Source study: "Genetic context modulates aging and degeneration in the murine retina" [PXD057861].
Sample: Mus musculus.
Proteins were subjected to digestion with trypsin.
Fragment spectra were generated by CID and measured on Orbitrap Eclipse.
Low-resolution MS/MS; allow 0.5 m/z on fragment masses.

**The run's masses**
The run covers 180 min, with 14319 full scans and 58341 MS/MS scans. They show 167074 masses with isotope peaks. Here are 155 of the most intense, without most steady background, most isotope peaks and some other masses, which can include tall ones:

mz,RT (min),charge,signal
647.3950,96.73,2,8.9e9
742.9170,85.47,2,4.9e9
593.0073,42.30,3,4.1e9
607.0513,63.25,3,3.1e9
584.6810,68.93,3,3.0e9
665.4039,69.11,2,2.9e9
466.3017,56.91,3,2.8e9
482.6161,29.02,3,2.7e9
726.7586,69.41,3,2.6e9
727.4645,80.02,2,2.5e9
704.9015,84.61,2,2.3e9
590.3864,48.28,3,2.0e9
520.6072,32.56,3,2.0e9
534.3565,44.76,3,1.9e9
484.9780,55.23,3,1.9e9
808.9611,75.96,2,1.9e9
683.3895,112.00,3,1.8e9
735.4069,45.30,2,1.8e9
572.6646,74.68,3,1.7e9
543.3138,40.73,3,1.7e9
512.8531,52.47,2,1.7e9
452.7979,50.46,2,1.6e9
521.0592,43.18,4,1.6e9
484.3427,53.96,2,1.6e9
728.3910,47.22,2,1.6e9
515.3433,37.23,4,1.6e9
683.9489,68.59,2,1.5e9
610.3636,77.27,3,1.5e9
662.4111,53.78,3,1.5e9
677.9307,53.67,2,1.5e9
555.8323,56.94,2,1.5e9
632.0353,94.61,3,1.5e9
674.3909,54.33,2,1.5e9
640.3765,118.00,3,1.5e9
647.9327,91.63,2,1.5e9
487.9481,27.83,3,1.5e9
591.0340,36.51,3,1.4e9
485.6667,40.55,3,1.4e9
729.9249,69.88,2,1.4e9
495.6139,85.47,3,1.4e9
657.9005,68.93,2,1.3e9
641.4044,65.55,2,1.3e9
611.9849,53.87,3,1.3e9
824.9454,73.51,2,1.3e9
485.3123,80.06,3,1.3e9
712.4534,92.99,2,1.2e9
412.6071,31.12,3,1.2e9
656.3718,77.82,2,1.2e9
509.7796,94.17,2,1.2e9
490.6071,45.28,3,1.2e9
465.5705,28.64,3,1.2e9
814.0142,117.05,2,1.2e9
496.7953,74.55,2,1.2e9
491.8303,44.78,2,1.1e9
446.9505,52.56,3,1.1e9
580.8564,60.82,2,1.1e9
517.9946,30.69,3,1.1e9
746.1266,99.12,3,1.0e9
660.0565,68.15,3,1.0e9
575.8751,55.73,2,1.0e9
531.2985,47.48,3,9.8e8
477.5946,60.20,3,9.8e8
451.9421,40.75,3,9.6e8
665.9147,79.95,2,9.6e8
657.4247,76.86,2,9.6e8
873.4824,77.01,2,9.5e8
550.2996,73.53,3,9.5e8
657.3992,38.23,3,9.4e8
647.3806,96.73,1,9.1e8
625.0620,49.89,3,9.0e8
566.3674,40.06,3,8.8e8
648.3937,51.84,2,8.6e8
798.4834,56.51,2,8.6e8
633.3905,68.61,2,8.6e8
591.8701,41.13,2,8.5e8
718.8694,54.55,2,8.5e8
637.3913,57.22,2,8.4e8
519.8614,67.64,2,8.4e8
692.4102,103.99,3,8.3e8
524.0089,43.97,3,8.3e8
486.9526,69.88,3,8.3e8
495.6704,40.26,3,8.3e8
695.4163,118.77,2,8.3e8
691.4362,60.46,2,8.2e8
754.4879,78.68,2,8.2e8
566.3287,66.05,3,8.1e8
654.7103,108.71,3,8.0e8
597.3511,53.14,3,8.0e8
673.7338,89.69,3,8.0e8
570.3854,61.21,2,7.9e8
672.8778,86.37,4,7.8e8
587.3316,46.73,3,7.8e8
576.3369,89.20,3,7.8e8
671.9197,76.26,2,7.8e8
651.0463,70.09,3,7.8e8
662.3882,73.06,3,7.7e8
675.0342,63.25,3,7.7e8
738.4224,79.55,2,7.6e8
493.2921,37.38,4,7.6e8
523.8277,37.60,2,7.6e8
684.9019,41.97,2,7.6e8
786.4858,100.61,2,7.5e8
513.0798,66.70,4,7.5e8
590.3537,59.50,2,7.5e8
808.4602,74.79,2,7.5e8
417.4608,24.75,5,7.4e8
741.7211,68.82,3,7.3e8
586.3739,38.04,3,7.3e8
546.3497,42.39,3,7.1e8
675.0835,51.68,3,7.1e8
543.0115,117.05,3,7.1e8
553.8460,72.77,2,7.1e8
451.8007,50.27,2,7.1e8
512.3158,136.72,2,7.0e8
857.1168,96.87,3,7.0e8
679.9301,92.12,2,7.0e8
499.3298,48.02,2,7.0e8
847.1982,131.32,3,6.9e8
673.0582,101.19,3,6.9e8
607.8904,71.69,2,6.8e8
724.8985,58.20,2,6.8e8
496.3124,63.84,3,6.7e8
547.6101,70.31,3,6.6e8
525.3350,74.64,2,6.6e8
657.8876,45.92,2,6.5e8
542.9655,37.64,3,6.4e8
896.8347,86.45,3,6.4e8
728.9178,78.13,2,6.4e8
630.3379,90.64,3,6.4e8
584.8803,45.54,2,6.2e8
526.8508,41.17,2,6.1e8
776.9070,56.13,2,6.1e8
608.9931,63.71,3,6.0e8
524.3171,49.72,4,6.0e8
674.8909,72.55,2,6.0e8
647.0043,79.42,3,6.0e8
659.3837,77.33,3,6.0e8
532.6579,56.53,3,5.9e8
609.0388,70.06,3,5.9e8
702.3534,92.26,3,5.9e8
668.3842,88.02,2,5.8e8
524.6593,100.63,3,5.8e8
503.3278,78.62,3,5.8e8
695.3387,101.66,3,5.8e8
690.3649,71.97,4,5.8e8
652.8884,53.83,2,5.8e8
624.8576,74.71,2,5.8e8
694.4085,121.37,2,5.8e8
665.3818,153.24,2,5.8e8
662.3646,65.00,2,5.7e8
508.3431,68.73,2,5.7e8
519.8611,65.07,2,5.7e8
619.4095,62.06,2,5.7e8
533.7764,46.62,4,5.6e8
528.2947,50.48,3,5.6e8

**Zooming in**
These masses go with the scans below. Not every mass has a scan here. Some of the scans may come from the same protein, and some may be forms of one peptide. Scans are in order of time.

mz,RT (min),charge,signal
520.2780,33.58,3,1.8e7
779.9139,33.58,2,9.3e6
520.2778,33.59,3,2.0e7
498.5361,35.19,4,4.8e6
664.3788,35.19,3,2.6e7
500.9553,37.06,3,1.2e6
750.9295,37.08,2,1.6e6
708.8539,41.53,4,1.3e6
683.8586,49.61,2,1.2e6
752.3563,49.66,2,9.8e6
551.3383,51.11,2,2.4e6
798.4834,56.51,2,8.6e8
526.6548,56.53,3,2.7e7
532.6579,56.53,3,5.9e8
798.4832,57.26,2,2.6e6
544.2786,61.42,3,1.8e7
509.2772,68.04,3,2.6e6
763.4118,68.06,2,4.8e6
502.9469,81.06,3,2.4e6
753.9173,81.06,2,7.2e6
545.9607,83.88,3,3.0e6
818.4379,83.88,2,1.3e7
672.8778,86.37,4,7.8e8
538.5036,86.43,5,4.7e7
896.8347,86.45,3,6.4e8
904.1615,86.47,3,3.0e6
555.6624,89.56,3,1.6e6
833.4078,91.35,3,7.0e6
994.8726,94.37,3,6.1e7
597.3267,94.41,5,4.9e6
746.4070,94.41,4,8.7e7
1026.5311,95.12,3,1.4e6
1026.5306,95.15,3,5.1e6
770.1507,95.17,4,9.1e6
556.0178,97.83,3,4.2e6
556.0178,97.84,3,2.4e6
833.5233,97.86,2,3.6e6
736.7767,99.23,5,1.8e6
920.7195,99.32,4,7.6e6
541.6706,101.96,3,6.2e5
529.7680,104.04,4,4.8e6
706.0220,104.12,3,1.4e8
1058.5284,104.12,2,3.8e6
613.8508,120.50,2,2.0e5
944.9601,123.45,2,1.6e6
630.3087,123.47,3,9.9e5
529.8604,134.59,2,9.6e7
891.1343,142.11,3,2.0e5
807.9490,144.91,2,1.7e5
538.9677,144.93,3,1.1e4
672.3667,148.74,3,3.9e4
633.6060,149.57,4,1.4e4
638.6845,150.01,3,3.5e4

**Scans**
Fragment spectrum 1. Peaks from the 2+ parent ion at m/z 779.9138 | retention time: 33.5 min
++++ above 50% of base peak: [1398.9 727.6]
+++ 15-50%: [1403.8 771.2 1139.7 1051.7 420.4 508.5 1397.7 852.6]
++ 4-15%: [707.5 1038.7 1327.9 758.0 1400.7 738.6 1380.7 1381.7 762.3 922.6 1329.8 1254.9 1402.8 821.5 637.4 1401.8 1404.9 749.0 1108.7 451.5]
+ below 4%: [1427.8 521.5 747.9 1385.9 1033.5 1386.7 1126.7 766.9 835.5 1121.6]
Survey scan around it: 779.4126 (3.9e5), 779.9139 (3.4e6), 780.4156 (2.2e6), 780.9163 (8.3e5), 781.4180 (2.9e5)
Putative IDs:
* [+304.2071]-DTGENTEGK[+304.2071], confident
Source protein: S-arrestin (Sag, P20443)
Peak assignments:
451.5 y1
508.5 y2
637.4 y3
738.6 y4
852.6 y5
1038.7 y7
1139.7 y8
420.4 b1
521.5 b2
707.5 b4
821.5 b5
922.6 b6
1051.7 b7
1108.7 b8
835.5 y5-17
1121.6 y8-18
1033.5 b7-18
771.2 precursor-18^2

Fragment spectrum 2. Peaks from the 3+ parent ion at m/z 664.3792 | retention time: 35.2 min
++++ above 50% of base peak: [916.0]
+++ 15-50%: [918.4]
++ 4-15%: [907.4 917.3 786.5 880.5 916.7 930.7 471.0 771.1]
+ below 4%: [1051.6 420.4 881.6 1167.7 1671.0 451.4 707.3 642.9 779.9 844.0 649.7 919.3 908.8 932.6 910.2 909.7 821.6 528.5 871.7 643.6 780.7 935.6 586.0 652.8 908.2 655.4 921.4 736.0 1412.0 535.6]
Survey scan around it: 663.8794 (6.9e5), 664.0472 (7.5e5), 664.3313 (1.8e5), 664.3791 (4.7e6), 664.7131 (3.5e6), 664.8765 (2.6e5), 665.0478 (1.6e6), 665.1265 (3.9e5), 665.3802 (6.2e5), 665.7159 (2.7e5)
Compared with scan 1, this peptide measures about 432.30 Da heavier. Recurring here: that scan's b1, b4, b7 and y1.
Putative IDs:
* [+304.2071]-DTGENTEGK[+304.2071]K[+304.2071], probable
Source protein: S-arrestin (Sag, P20443)
Peak assignments:
451.4 y1
471.0 y3^2
642.9 y6^2
786.5 y9^2
420.4 b1
707.3 b4
1051.6 b7
771.1 b9^2

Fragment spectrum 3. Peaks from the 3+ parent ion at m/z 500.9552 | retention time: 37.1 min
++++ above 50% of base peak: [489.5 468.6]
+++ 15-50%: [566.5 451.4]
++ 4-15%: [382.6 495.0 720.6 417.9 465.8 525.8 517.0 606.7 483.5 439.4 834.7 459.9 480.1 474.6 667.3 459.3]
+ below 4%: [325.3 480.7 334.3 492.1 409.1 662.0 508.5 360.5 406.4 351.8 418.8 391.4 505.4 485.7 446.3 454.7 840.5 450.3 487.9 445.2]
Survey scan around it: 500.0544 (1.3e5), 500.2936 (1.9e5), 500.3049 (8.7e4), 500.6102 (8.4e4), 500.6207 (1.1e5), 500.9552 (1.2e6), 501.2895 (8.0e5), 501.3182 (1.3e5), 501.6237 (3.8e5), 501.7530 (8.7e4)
Putative IDs:
* [+304.2071]-TVTNNTDK[+304.2071], confident
Source protein: S-arrestin (Sag, P20443)
Peak assignments:
451.4 y1
566.5 y2
391.4 y4^2
406.4 b1
505.4 b2
606.7 b3
720.6 b4
834.7 b5
417.9 b5^2
468.6 b6^2
382.6 y4-18^2
495.0 precursor-18^3

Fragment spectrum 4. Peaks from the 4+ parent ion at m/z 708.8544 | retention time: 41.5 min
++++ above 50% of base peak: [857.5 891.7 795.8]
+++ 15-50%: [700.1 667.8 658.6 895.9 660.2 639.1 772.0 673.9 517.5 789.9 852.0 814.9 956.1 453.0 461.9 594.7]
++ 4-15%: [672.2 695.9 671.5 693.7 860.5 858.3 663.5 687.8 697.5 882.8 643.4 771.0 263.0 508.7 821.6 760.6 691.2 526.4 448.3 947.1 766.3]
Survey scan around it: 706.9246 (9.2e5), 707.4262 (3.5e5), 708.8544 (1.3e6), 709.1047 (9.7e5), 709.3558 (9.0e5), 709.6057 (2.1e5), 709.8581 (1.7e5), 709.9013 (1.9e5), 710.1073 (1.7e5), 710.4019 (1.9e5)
Putative IDs:
* [+304.2071]-DTGENTEGK[+304.2071]K[+304.2071]D[-18.0106]EDAGQDE, unlikely
* [+304.2071]-DTGENTEGK[+304.2071]K[+304.2071]DED[-18.0106]AGQDE, unlikely
* [+304.2071]-DTGENTEGK[+304.2071]K[+304.2071]DE[-18.0106]DAGQDE, unlikely
Same sequence; the site is what is uncertain.
Source protein: S-arrestin (Sag, P20443), if the peptide is right
Peak assignments (best match):
263.0 y2
448.3 y4
860.5 y8
891.7 y11^2
956.1 y12^2
671.5 y13^3
821.6 b5
771.0 b9^2
658.6 b10^3
795.8 b14^3
814.9 b15^3
857.5 b16^3
895.9 b17^3
947.1 y12-18^2

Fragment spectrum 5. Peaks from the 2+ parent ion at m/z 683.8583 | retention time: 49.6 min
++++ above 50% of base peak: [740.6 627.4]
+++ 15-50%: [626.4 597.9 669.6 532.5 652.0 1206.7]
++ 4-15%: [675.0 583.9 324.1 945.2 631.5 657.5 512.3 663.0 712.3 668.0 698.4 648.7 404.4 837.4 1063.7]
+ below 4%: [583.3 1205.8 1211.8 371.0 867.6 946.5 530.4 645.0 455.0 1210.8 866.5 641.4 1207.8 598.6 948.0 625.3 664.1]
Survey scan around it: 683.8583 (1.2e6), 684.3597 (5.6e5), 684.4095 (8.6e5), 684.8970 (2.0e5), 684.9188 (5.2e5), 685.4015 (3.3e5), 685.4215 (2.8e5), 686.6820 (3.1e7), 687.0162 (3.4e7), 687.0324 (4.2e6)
Putative IDs:
* [+304.2071]-VQHAPPEMGP, confident
Source protein: S-arrestin (Sag, P20443)
Peak assignments:
530.4 y5
627.4 y6
698.4 y7
404.4 b1
532.5 b2
669.6 b3
740.6 b4
837.4 b5
1063.7 b7
597.9 b8^2
626.4 b9^2
512.3 y5-18
946.5 y9-17
641.4 a3
675.0 precursor-18^2

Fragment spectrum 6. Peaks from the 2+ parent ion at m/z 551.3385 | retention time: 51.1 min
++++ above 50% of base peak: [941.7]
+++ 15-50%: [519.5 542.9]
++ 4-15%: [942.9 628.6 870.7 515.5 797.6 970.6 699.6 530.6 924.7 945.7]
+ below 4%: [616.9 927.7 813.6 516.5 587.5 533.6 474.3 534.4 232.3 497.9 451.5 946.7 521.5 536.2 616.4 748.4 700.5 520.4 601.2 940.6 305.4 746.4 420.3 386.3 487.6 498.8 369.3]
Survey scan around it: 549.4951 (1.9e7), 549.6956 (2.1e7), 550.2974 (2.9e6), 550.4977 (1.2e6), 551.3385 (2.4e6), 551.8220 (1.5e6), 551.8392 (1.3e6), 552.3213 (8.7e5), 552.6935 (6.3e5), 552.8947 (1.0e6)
Putative IDs:
* [+304.2071]-PLLANNR, confident
Source protein: S-arrestin (Sag, P20443)
Peak assignments:
474.3 y4
587.5 y5
515.5 b2
628.6 b3
699.6 b4
813.6 b5
927.7 b6
516.5 b2 13C

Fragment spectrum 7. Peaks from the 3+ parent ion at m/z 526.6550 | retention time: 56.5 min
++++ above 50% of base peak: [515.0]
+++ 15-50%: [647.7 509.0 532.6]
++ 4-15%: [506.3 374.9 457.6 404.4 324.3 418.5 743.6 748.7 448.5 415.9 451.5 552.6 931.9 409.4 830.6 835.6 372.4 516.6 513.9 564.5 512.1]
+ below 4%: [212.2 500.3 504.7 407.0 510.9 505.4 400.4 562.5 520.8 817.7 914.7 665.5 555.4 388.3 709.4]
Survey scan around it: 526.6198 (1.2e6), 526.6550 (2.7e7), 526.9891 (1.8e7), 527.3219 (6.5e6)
Putative IDs: no confident match

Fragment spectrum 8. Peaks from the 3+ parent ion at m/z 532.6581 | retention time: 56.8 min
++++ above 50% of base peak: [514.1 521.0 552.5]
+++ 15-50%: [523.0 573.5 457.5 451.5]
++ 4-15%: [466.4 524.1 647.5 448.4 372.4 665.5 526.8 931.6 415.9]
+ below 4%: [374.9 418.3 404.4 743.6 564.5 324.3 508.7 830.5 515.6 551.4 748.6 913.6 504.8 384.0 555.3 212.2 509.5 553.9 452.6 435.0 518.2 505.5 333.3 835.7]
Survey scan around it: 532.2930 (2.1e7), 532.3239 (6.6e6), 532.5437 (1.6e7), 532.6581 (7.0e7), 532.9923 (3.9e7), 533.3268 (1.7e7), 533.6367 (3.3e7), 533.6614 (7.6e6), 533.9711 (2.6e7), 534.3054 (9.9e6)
Putative IDs:
* [+304.2071]-VQPNSTLTK[+304.2071], confident
Source protein: S-arrestin (Sag, P20443)
Peak assignments:
451.5 y1
552.5 y2
665.5 y3
404.4 b1
743.6 b4
372.4 b4^2
830.5 b5
415.9 b5^2
931.6 b6
466.4 b6^2
523.0 b7^2
573.5 b8^2
647.5 y3-18
748.6 y4-18
374.9 y4-18^2
418.3 y5-18^2
913.6 b6-18
457.5 b6-18^2
514.1 b7-18^2
564.5 b8-18^2
526.8 precursor-18^3
452.6 y1 13C

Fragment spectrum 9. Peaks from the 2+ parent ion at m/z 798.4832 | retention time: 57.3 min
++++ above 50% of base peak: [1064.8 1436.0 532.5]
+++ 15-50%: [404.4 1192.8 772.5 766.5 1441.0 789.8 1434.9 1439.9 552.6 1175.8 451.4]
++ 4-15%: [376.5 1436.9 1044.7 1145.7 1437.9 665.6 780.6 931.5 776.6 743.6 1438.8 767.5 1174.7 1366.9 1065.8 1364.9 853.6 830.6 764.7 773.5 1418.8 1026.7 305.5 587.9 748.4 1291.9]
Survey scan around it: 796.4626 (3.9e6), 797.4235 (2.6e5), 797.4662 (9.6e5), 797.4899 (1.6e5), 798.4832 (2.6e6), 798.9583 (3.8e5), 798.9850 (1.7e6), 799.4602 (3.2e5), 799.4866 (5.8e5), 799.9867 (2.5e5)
The same neutral mass as scan 8, in a different charge state and at about the same time. The peaks in common include scan 8's b1, b4, b5, b6, y1, y2 and y3.
Putative IDs:
* [+304.2071]-VQPNSTLTK[+304.2071], confident
Source protein: S-arrestin (Sag, P20443)
Peak assignments:
451.4 y1
552.6 y2
665.6 y3
766.5 y4
853.6 y5
1064.8 y7
1192.8 y8
404.4 b1
532.5 b2
743.6 b4
830.6 b5
931.5 b6
1044.7 b7
1145.7 b8
748.4 y4-18
1174.7 y8-18
1175.8 y8-17
587.9 y8-18^2
1026.7 b7-18
376.5 a1
789.8 precursor-18^2
767.5 y4 13C
1065.8 y7 13C

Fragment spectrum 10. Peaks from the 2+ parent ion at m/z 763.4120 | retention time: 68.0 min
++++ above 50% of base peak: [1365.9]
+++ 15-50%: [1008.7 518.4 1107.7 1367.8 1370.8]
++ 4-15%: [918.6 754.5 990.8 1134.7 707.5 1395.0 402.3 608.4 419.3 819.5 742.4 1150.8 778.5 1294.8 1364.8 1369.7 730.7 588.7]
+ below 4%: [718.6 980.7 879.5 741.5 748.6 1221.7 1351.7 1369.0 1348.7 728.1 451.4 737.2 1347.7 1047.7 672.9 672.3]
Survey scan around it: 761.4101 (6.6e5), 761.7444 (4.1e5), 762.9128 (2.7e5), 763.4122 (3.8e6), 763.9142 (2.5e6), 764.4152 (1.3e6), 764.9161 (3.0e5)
Putative IDs:
* [+304.2071]-SSEVATEVPFR, confident
Source protein: S-arrestin (Sag, P20443)
Peak assignments:
419.3 y3
518.4 y4
748.6 y6
819.5 y7
918.6 y8
1047.7 y9
1134.7 y10
608.4 b3
707.5 b4
778.5 b5
879.5 b6
1008.7 b7
1107.7 b8
1351.7 b10
402.3 y3-17
990.8 b7-18
451.4 a2
980.7 a7
754.5 precursor-18^2

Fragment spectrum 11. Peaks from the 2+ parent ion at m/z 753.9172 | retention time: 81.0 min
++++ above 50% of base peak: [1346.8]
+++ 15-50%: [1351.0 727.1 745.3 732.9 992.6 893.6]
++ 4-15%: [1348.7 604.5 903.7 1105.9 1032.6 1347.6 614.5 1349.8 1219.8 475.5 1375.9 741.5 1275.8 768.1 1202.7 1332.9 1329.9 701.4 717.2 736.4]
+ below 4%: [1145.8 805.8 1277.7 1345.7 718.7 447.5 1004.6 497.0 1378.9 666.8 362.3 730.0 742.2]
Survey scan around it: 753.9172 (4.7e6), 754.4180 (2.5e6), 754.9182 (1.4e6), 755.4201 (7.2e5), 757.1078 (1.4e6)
Putative IDs:
* [+304.2071]-GIEC[+57.0215]EVINLR, confident
Source protein: Pyruvate dehydrogenase E1 component subunit beta, mitochondrial (Pdhb, Q9D051)
Peak assignments:
614.5 y5
903.7 y7
1032.6 y8
1145.8 y9
362.3 b1
475.5 b2
604.5 b3
893.6 b5
992.6 b6
1105.9 b7
1219.8 b8
1332.9 b9
1202.7 b8-17
447.5 a2
736.4 a4
745.3 precursor-18^2

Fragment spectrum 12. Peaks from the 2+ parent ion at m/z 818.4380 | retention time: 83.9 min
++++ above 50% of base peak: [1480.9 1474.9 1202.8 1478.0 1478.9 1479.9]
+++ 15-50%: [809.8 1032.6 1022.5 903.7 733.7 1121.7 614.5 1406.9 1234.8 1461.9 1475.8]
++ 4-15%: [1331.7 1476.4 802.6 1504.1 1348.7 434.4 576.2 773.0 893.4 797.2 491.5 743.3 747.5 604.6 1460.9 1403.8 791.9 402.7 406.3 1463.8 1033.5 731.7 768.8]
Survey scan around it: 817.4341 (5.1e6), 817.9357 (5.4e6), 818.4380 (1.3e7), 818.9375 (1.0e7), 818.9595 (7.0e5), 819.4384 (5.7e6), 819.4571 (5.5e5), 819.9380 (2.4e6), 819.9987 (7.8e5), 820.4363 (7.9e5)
Relative to scan 11, this peptide measures about 129.04 Da heavier. The peaks in common include scan 11's y5, y7 and y8. Shifted by that mass: scan 11's b1 to 491.5 (b2 here), b2 to 604.6 (b3 here), b3 to 733.7 (b4 here), b5 to 1022.5 (b6 here), b6 to 1121.7 (b7 here).
Putative IDs:
* [+304.2071]-EGIEC[+57.0215]EVINLR, confident
Source protein: Pyruvate dehydrogenase E1 component subunit beta, mitochondrial (Pdhb, Q9D051)
Peak assignments:
614.5 y5
903.7 y7
1032.6 y8
1202.8 y10
434.4 b1
491.5 b2
604.6 b3
733.7 b4
1022.5 b6
1121.7 b7
1234.8 b8
1348.7 b9
1461.9 b10
1331.7 b9-17
406.3 a1
809.8 precursor-18^2
1033.5 y8 13C

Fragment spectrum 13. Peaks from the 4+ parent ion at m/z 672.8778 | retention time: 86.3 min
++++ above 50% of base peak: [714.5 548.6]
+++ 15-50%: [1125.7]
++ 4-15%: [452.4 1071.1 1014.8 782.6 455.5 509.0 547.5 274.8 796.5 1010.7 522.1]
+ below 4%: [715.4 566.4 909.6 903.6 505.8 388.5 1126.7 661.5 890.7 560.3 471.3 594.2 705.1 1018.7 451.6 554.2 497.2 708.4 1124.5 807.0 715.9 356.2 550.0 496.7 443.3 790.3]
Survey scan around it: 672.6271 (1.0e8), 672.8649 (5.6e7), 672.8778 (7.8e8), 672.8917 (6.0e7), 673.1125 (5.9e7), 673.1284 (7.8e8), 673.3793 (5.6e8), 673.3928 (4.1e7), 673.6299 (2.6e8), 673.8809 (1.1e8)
Putative IDs:
* [+304.2071]-AFASDITDPEEDK[+304.2071]IPK[+304.2071], confident
Source protein: S-arrestin (Sag, P20443)
Peak assignments:
548.6 y2
274.8 y2^2
661.5 y3
547.5 y4^2
782.6 y8^2
522.1 y8^3
890.7 y10^2
796.5 b5
909.6 b6
455.5 b6^2
1010.7 b7
505.8 b7^2
1125.7 b8
1014.8 b13^2
1071.1 b14^2
566.4 a3
1126.7 b8 13C

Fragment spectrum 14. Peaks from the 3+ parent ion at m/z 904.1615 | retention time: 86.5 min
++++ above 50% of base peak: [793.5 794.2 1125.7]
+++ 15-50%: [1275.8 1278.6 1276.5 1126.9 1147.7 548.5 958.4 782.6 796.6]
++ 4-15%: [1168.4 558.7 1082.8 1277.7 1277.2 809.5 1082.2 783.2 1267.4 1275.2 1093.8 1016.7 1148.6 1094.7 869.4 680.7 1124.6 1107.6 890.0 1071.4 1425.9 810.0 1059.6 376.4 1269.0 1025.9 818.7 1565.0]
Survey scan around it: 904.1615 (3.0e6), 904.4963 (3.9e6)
Compared with scan 13, the neutral mass is about 21.98 Da heavier. Shared peaks include scan 13's b5, y2 and y8^2. Shifted by that mass, divided by the ion's charge: scan 13's b8 to 1147.7, b13^2 to 1025.9, b14^2 to 1082.2.
Putative IDs:
* [+304.2071]-AFASDITDPEEDK[+304.2071]IPK[+304.2071], carrying a sodium ion in place of a proton (+21.982 Da) at an undetermined site, probable
Source protein: S-arrestin (Sag, P20443)
Peak assignments:
548.5 y2
1093.8 y4
782.6 y8^2
958.4 y11^2
1059.6 y13^2
1168.4 y15^2
376.4 b1
796.6 b5
1147.7 b8
809.5 b12^2
1025.9 b13^2
1082.2 b14^2
1016.7 b13-18^2
1148.6 b8 13C

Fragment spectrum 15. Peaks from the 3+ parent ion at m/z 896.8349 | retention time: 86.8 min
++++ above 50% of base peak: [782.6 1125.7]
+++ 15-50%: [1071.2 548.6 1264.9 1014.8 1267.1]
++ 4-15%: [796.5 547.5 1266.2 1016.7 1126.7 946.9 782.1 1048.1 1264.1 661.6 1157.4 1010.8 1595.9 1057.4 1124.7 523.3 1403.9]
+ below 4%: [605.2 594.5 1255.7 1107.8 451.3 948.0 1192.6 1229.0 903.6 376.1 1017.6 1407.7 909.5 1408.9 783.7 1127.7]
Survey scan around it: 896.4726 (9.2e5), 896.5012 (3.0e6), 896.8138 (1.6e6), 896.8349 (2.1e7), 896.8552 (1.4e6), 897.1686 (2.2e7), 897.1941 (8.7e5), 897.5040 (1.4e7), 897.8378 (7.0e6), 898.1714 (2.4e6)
The same neutral mass as scan 13, in a different charge state and at about the same time. Recurring here: scan 13's b7, b8, b13^2, b14^2, y2, y3, y4^2 and y8^2.
Putative IDs:
* [+304.2071]-AFASDITDPEEDK[+304.2071]IPK[+304.2071], confident
Source protein: S-arrestin (Sag, P20443)
Peak assignments:
451.3 y1
548.6 y2
661.6 y3
547.5 y4^2
605.2 y5^2
782.6 y8^2
946.9 y11^2
1048.1 y13^2
1157.4 y15^2
523.3 b2
594.5 b3
796.5 b5
909.5 b6
1010.8 b7
1125.7 b8
1595.9 b12
1014.8 b13^2
1071.2 b14^2
1107.8 b8-18
1126.7 b8 13C

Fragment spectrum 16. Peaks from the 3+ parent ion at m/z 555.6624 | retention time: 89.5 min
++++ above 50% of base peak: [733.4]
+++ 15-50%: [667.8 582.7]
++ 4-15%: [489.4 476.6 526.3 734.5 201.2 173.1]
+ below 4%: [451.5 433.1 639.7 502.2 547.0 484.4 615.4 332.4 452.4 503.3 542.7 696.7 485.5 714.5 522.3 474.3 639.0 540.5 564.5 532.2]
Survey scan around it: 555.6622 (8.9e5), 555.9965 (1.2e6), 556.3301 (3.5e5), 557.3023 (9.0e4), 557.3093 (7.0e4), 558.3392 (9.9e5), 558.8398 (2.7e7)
Putative IDs:
* TVMGILVSYHIK[+304.2071], confident
Source protein: S-arrestin (Sag, P20443)
Peak assignments:
451.5 y1
433.1 y4^2
476.6 y5^2
526.3 y6^2
582.7 y7^2
667.8 y9^2
733.4 y10^2
489.4 y10^3
201.2 b2
502.2 b5
615.4 b6
714.5 b7
484.4 b5-18
173.1 a2

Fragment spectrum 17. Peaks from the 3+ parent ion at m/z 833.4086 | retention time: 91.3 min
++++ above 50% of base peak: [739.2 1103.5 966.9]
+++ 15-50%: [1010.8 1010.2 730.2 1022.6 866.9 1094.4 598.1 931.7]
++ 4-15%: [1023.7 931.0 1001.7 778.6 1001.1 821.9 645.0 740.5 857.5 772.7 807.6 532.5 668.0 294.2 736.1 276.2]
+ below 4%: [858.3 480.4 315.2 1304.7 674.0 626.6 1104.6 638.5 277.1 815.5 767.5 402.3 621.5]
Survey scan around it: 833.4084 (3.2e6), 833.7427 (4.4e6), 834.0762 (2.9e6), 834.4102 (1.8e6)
Against scan 5, this peptide measures about 1131.50 Da heavier. The peaks in common include scan 5's b4, b8^2 and b9^2.
Putative IDs:
* [+304.2071]-VQHAPPEMGPQPSAEASWQF, confident
Source protein: S-arrestin (Sag, P20443)
Peak assignments:
294.2 y2
480.4 y3
638.5 y5
767.5 y6
1022.6 y9
1304.7 y12
740.5 b4
598.1 b8^2
626.6 b9^2
739.2 b11^2
866.9 b14^2
931.0 b15^2
966.9 b16^2
1010.2 b17^2
1103.5 b18^2
276.2 y2-18
730.2 b11-18^2
778.6 b12-18^2
821.9 b13-18^2
857.5 b14-18^2
1001.1 b17-18^2
1023.7 y9 13C

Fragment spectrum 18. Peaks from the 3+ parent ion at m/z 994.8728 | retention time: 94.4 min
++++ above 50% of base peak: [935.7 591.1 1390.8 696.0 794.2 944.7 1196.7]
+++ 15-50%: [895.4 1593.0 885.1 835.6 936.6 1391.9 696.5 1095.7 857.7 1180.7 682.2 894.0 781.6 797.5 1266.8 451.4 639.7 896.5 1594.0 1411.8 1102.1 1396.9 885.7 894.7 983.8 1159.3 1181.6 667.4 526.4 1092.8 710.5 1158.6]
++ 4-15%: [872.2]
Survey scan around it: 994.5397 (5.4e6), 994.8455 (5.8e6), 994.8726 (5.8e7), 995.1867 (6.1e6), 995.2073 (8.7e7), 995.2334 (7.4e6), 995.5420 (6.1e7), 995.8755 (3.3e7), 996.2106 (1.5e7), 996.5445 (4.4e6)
Putative IDs:
* [+304.2071]-EIYFHGEPIPVTVTVTNNTDK[+304.2071], confident
Source protein: S-arrestin (Sag, P20443)
Peak assignments:
451.4 y1
667.4 y3
781.6 y4
895.4 y5
1095.7 y7
1196.7 y8
1396.9 y10
1593.0 y12
710.5 b3
857.7 b4
526.4 b6^2
1180.7 b7
591.1 b7^2
1390.8 b9
696.0 b9^2
794.2 b11^2
894.0 b13^2
944.7 b14^2
1158.6 b18^2
1266.8 b20^2
835.6 b12-18^2
885.1 b13-18^2
935.7 b14-18^2
1092.8 b17-18^2
896.5 y5 13C
1181.6 b7 13C
1391.9 b9 13C
1594.0 y12 13C

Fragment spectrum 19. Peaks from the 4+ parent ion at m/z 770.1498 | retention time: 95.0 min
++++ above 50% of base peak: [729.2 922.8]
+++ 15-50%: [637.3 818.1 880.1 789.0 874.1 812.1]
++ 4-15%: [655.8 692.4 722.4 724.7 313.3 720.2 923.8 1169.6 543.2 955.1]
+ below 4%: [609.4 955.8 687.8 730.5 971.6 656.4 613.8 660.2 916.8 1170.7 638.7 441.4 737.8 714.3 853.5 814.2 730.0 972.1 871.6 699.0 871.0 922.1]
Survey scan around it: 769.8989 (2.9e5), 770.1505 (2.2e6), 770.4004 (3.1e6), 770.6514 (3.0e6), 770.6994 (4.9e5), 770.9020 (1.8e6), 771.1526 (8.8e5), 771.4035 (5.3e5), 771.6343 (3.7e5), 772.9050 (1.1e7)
Putative IDs:
* [+304.2071]-K[+304.2071]VQHAPPEMGPQPSAEASWQFF, probable
Source protein: S-arrestin (Sag, P20443)
Peak assignments:
313.3 y2
441.4 y3
714.3 y5
1169.6 y10
955.1 b12^2
637.3 b12^3
722.4 b15^3
789.0 b17^3
818.1 b18^3
880.1 b19^3
922.8 b20^3
609.4 y4-18
874.1 b19-18^3
812.1 b18-18^3 or b18-17^3
1170.7 y10 13C

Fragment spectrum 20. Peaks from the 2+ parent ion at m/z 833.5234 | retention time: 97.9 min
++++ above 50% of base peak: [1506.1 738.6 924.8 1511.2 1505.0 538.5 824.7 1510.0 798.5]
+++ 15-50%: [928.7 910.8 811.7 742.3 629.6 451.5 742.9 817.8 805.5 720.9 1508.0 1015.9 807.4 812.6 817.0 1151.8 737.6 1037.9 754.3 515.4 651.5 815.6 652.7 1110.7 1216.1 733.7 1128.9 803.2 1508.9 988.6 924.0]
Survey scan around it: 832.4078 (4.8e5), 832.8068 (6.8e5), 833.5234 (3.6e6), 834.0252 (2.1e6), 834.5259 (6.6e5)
Putative IDs:
* [+304.2071]-PLNLSVSLSK[+304.2071], confident
Source protein: S-arrestin (Sag, P20443)
Peak assignments:
451.5 y1
538.5 y2
651.5 y3
738.6 y4
924.8 y6
1037.9 y7
1151.8 y8
515.4 b2
629.6 b3
928.7 b6
1015.9 b7
1128.9 b8
1216.1 b9
811.7 b5-18
1110.7 b8-18
824.7 precursor-18^2

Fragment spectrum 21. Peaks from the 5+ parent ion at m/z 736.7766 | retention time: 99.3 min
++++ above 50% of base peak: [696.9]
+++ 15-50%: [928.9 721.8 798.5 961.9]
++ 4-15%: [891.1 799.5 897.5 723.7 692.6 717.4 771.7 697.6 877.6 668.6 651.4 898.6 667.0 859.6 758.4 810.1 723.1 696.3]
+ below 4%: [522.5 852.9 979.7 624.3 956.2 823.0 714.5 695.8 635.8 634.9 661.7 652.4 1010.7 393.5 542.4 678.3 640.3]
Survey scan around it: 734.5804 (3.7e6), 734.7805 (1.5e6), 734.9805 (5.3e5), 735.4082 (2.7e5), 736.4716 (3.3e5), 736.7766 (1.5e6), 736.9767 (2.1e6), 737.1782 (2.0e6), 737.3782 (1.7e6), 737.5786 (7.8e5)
Putative IDs:
* [+304.2071]-LM[+15.9949]HPQPEDPAK[+304.2071]ESVQDENLVFEEFAR, confident
Source protein: S-arrestin (Sag, P20443)
Peak assignments:
651.4 y5
798.5 y6
897.5 y7
1010.7 y8
634.9 b8^2
891.1 b18^3
928.9 b19^3
652.4 y5 13C
898.6 y7 13C

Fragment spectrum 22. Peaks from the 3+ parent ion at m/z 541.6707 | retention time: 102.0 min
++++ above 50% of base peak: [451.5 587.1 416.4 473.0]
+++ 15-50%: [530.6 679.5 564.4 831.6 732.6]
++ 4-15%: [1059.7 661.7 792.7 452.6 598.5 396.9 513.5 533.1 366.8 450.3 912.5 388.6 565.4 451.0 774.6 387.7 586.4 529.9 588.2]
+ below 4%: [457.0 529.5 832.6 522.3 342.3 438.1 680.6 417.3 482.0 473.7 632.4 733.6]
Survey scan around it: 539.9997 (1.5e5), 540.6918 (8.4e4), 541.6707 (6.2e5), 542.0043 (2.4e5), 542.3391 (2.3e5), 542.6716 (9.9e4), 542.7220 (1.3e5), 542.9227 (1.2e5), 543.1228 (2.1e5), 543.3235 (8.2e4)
Putative IDs:
* [+304.2071]-LDQAVLDLK[+304.2071], confident
Source protein: Protein unc-45 homolog A (Unc45a, Q99KD5)
Peak assignments:
451.5 y1
564.4 y2
679.5 y3
792.7 y4
396.9 y4^2
482.0 y6^2
732.6 b4
366.8 b4^2
831.6 b5
416.4 b5^2
473.0 b6^2
1059.7 b7
530.6 b7^2
587.1 b8^2
774.6 y4-18
661.7 b3 or y3-18
452.6 y1 13C
565.4 y2 13C
680.6 y3 13C
733.6 b4 13C
832.6 b5 13C

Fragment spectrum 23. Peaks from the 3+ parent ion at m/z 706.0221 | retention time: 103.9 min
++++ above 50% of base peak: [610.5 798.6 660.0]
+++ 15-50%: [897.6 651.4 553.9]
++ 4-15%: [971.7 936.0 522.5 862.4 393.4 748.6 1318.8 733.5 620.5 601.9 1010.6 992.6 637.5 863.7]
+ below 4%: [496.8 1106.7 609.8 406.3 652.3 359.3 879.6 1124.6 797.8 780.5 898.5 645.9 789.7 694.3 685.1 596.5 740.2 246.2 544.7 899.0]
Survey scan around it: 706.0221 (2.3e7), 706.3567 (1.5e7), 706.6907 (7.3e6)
Against scan 21, this peptide measures about 1563.80 Da lighter. Shared peaks include scan 21's y5, y6, y7 and y8.
Putative IDs:
* [+304.2071]-ESVQDENLVFEEFAR, confident
Source protein: S-arrestin (Sag, P20443)
Peak assignments:
246.2 y2
393.4 y3
522.5 y4
651.4 y5
798.6 y6
897.6 y7
1010.6 y8
1124.6 y9
620.5 b3
748.6 b4
992.6 b6
1106.7 b7
610.5 b8^2
1318.8 b9
660.0 b9^2
733.5 b10^2
862.4 b12^2
936.0 b13^2
971.7 b14^2
780.5 y6-18
879.6 y7-18
553.9 b7^2 or y9-18^2
652.3 y5 13C
898.5 y7 13C

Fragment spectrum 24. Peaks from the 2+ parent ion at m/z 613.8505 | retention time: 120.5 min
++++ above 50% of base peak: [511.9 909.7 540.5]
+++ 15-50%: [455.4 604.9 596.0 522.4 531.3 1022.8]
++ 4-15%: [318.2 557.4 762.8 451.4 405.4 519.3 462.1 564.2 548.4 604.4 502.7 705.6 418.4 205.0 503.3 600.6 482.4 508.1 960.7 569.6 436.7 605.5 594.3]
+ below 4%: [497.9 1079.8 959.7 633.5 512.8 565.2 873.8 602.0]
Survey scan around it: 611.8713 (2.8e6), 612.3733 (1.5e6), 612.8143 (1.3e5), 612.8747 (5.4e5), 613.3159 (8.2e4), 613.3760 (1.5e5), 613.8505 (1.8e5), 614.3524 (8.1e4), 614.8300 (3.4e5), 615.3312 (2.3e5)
Putative IDs:
* [+304.2071]-LTVSGFLGE, confident
Source protein: S-arrestin (Sag, P20443)
Peak assignments:
318.2 y3
522.4 y5
418.4 b1
705.6 b4
762.8 b5
909.7 b6
1022.8 b7
1079.8 b8
600.6 b3-18
604.9 precursor-18^2

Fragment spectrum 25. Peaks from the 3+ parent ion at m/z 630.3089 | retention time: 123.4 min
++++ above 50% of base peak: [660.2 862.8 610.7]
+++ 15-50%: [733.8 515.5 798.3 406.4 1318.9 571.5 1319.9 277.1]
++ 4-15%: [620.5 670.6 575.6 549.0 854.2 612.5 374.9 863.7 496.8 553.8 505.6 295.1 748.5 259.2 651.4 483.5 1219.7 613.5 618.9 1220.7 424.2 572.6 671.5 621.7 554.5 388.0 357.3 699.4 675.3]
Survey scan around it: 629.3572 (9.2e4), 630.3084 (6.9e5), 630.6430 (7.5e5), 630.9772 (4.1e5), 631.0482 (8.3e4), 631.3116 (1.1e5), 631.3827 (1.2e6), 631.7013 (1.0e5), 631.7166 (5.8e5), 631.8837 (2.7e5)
Relative to scan 23, this peptide measures about 227.14 Da lighter. The peaks in common include that scan's b3, b4, b8^2, b9, b9^2, b10^2 and b12^2. Moved by the same mass: scan 23's y4 to 295.1 (y2 here), y5 to 424.2 (y3 here), y6 to 571.5 (y4 here), y7 to 670.6 (y5 here).
Putative IDs:
* [+304.2071]-ESVQDENLVFEEF, confident
Source protein: S-arrestin (Sag, P20443)
Peak assignments:
295.1 y2
424.2 y3
571.5 y4
670.6 y5
620.5 b3
748.5 b4
496.8 b6^2
1219.7 b8
610.7 b8^2
1318.9 b9
660.2 b9^2
733.8 b10^2
798.3 b11^2
862.8 b12^2
406.4 a1 or y3-18
572.6 y4 13C
621.7 b3 13C
671.5 y5 13C
1220.7 b8 13C
1319.9 b9 13C

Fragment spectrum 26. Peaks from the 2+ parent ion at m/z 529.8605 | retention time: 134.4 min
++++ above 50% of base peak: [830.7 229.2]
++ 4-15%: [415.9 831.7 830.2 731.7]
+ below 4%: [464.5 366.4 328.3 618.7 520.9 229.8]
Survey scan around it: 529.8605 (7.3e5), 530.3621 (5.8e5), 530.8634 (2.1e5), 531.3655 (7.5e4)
Putative IDs:
* [+304.2071]-TLVLVPL, confident
Source protein: S-arrestin (Sag, P20443) (or a close relative)
Peak assignments:
229.2 y2
328.3 y3
731.7 b4
830.7 b5
415.9 b5^2
831.7 b5 13C

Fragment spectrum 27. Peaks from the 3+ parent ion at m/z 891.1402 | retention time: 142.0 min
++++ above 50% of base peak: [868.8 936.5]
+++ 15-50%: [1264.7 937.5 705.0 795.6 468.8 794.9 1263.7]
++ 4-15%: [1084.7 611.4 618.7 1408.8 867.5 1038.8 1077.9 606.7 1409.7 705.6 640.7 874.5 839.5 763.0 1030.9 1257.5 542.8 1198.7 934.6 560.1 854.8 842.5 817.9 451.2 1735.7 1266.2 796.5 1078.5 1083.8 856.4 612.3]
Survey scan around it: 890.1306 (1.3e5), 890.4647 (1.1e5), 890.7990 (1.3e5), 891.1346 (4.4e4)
Putative IDs:
* [+304.2071]-VTTPSTWWPDLFPDIC[+57.0215]K[+304.2071], confident
Source protein: 4632419I22Rik protein (Brip1os, Q6NXM5)
Peak assignments:
611.4 y2
839.5 y4
936.5 y5
468.8 y5^2
1408.8 y9
705.0 y9^2
1077.9 b7
1263.7 b8
794.9 b11^2
868.8 b12^2
874.5 b6-17
612.3 y2 13C
937.5 y5 13C
1409.7 y9 13C

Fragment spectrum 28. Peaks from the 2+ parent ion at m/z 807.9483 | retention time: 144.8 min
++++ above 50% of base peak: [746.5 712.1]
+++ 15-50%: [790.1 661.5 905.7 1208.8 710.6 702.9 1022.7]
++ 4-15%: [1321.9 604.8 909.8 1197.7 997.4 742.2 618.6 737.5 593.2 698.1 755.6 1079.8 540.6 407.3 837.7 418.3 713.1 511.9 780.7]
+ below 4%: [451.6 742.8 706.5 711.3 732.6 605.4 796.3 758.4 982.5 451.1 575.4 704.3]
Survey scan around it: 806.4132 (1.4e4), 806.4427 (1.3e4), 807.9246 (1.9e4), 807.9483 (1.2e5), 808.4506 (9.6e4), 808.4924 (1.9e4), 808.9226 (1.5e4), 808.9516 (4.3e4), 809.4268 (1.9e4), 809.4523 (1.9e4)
Against scan 24, this peptide measures about 388.20 Da heavier. Recurring here: that scan's b1, b6, b7 and b8. Shifted by that mass: that scan's y3 to 706.5 (y7 here).
Putative IDs:
* [+304.2071]-LTVSGFLGELTSS, confident
Source protein: S-arrestin (Sag, P20443)
Peak assignments:
407.3 y4
593.2 y6
706.5 y7
997.4 y10
1197.7 y12
418.3 b1
618.6 b3
909.8 b6
1022.7 b7
1079.8 b8
1208.8 b9
1321.9 b10
575.4 y6-18

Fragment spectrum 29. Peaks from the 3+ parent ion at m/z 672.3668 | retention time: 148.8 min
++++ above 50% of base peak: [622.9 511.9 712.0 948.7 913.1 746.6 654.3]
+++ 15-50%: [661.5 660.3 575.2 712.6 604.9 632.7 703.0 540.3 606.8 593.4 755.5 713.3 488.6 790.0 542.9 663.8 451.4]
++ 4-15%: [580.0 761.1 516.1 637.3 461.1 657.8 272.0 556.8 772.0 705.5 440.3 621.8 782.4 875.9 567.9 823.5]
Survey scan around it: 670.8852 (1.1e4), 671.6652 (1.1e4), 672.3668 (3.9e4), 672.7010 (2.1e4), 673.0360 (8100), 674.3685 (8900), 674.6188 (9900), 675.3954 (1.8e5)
Putative IDs:
* [+304.2071]-LTVSGFLGELTSSEVAT, possible
Source protein: S-arrestin (Sag, P20443), if the peptide is right
Peak assignments:
593.4 y6
705.5 b4
540.3 b8^2
604.9 b9^2
661.5 b10^2
712.0 b11^2
755.5 b12^2
913.1 b15^2
948.7 b16^2
703.0 b11-18^2
746.6 b12-18^2
790.0 b13-18^2

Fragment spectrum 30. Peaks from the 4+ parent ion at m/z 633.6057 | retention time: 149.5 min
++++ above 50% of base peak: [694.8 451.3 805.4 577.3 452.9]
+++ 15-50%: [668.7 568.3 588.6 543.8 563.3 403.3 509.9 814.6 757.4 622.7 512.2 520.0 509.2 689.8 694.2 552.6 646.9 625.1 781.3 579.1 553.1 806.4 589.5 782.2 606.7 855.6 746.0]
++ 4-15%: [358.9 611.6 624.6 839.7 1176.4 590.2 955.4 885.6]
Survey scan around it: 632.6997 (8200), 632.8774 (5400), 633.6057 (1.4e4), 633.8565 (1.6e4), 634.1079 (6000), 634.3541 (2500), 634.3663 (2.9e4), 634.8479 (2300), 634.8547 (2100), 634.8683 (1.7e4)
Putative IDs:
* [+304.2071]-DGVSAAVIC[+57.0215]AELASFLATK[+304.2071], probable
Source protein: Phosphopentomutase (Pgm2, Q7TSV4)
Peak assignments:
451.3 y1
552.6 y2
814.6 y12^2
805.4 b6
452.9 b7^2
625.1 b10^2
689.8 b11^2
746.0 b12^2
781.3 b13^2
955.4 b16^2
806.4 b6 13C

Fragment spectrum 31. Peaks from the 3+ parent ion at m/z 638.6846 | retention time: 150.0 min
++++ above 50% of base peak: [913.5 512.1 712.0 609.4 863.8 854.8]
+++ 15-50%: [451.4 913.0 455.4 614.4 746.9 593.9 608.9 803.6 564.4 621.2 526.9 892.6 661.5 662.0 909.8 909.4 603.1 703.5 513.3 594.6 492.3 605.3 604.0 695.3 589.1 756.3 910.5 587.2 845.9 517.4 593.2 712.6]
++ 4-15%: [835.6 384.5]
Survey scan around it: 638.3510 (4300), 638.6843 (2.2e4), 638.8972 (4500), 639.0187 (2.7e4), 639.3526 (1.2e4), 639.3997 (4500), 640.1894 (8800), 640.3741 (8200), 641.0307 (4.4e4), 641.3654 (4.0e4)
Putative IDs:
* [+304.2071]-LTVSGFLGELTSSEVA, probable
Source protein: S-arrestin (Sag, P20443)
Peak assignments:
492.3 y5
835.6 y8
892.6 y9
909.8 b6
605.3 b9^2
661.5 b10^2
712.0 b11^2
863.8 b14^2
913.5 b15^2
854.8 b14-18^2

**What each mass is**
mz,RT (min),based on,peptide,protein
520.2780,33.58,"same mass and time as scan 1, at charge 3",[+304.2071]-DTGENTEGK[+304.2071],Sag
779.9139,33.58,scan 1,[+304.2071]-DTGENTEGK[+304.2071],Sag
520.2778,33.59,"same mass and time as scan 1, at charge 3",[+304.2071]-DTGENTEGK[+304.2071],Sag
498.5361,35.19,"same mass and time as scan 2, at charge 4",[+304.2071]-DTGENTEGK[+304.2071]K[+304.2071],Sag
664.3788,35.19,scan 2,[+304.2071]-DTGENTEGK[+304.2071]K[+304.2071],Sag
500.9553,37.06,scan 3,[+304.2071]-TVTNNTDK[+304.2071],Sag
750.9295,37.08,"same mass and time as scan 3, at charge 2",[+304.2071]-TVTNNTDK[+304.2071],Sag
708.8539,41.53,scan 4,[+304.2071]-DTGENTEGK[+304.2071]K[+304.2071]D[-18.0106]EDAGQDE (only a guess),"Sag, if the peptide is right"
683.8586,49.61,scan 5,[+304.2071]-VQHAPPEMGP,Sag
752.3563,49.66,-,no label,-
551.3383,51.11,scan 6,[+304.2071]-PLLANNR,Sag
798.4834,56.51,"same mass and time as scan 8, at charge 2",[+304.2071]-VQPNSTLTK[+304.2071],Sag
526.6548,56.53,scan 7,no label,-
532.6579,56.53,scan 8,[+304.2071]-VQPNSTLTK[+304.2071],Sag
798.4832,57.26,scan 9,[+304.2071]-VQPNSTLTK[+304.2071],Sag
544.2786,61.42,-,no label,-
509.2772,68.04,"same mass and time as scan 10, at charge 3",[+304.2071]-SSEVATEVPFR,Sag
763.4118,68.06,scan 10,[+304.2071]-SSEVATEVPFR,Sag
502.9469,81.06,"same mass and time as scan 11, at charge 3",[+304.2071]-GIEC[+57.0215]EVINLR,Pdhb
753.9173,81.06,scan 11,[+304.2071]-GIEC[+57.0215]EVINLR,Pdhb
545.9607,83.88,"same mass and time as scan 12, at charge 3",[+304.2071]-EGIEC[+57.0215]EVINLR,Pdhb
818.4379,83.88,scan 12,[+304.2071]-EGIEC[+57.0215]EVINLR,Pdhb
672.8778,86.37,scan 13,[+304.2071]-AFASDITDPEEDK[+304.2071]IPK[+304.2071],Sag
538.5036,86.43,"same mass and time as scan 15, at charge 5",[+304.2071]-AFASDITDPEEDK[+304.2071]IPK[+304.2071],Sag
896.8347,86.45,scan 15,[+304.2071]-AFASDITDPEEDK[+304.2071]IPK[+304.2071],Sag
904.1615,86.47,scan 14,[+304.2071]-AFASDITDPEEDK[+304.2071]IPK[+304.2071] + a sodium ion in place of a proton (+21.982 Da) (site open),Sag
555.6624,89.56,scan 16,TVMGILVSYHIK[+304.2071],Sag
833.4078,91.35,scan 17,[+304.2071]-VQHAPPEMGPQPSAEASWQF,Sag
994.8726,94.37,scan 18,[+304.2071]-EIYFHGEPIPVTVTVTNNTDK[+304.2071],Sag
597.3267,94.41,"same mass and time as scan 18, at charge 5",[+304.2071]-EIYFHGEPIPVTVTVTNNTDK[+304.2071],Sag
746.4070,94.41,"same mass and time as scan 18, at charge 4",[+304.2071]-EIYFHGEPIPVTVTVTNNTDK[+304.2071],Sag
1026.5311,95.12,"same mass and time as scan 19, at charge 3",[+304.2071]-K[+304.2071]VQHAPPEMGPQPSAEASWQFF,Sag
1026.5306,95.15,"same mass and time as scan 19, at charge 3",[+304.2071]-K[+304.2071]VQHAPPEMGPQPSAEASWQFF,Sag
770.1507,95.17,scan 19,[+304.2071]-K[+304.2071]VQHAPPEMGPQPSAEASWQFF,Sag
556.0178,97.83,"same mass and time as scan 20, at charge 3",[+304.2071]-PLNLSVSLSK[+304.2071],Sag
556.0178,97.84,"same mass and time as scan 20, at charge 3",[+304.2071]-PLNLSVSLSK[+304.2071],Sag
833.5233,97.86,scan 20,[+304.2071]-PLNLSVSLSK[+304.2071],Sag
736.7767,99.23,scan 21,[+304.2071]-LM[+15.9949]HPQPEDPAK[+304.2071]ESVQDENLVFEEFAR,Sag
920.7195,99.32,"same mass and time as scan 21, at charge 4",[+304.2071]-LM[+15.9949]HPQPEDPAK[+304.2071]ESVQDENLVFEEFAR,Sag
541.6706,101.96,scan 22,[+304.2071]-LDQAVLDLK[+304.2071],Unc45a
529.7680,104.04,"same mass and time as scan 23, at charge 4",[+304.2071]-ESVQDENLVFEEFAR,Sag
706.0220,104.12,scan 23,[+304.2071]-ESVQDENLVFEEFAR,Sag
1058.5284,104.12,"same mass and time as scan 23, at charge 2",[+304.2071]-ESVQDENLVFEEFAR,Sag
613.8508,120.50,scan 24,[+304.2071]-LTVSGFLGE,Sag
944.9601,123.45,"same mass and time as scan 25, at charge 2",[+304.2071]-ESVQDENLVFEEF,Sag
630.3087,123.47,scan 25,[+304.2071]-ESVQDENLVFEEF,Sag
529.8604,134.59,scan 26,[+304.2071]-TLVLVPL,Sag (or a close relative)
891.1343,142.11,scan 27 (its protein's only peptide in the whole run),[+304.2071]-VTTPSTWWPDLFPDIC[+57.0215]K[+304.2071],Brip1os (rests on one peptide)
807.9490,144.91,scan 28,[+304.2071]-LTVSGFLGELTSS,Sag
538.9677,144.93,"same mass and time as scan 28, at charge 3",[+304.2071]-LTVSGFLGELTSS,Sag
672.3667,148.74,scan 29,[+304.2071]-LTVSGFLGELTSSEVAT (uncertain),"Sag, if the peptide is right"
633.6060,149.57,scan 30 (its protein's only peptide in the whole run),[+304.2071]-DGVSAAVIC[+57.0215]AELASFLATK[+304.2071],Pgm2 (rests on one peptide)
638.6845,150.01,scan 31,[+304.2071]-LTVSGFLGELTSSEVA,Sag

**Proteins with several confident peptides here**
- Scans 1, 2, 3, 5, 6, 8, 9, 10, 13, 14, 15, 16, 17, 18, 19, 20, 21, 23, 24, 25, 26, 28 and 31: 20 peptides of S-arrestin (Sag, P20443). These scans cover residues 152-167, 177-198, 203-233, 269-289, 320-331, 334-381 and 386-395 of its 403 residues. 1 of the peptides could also come from a close relative. Scans 4 and 29 may belong here too.
- Scans 11 and 12: 2 peptides of Pyruvate dehydrogenase E1 component subunit beta, mitochondrial (Pdhb, Q9D051). These scans cover residues 259-269 of its 359 residues.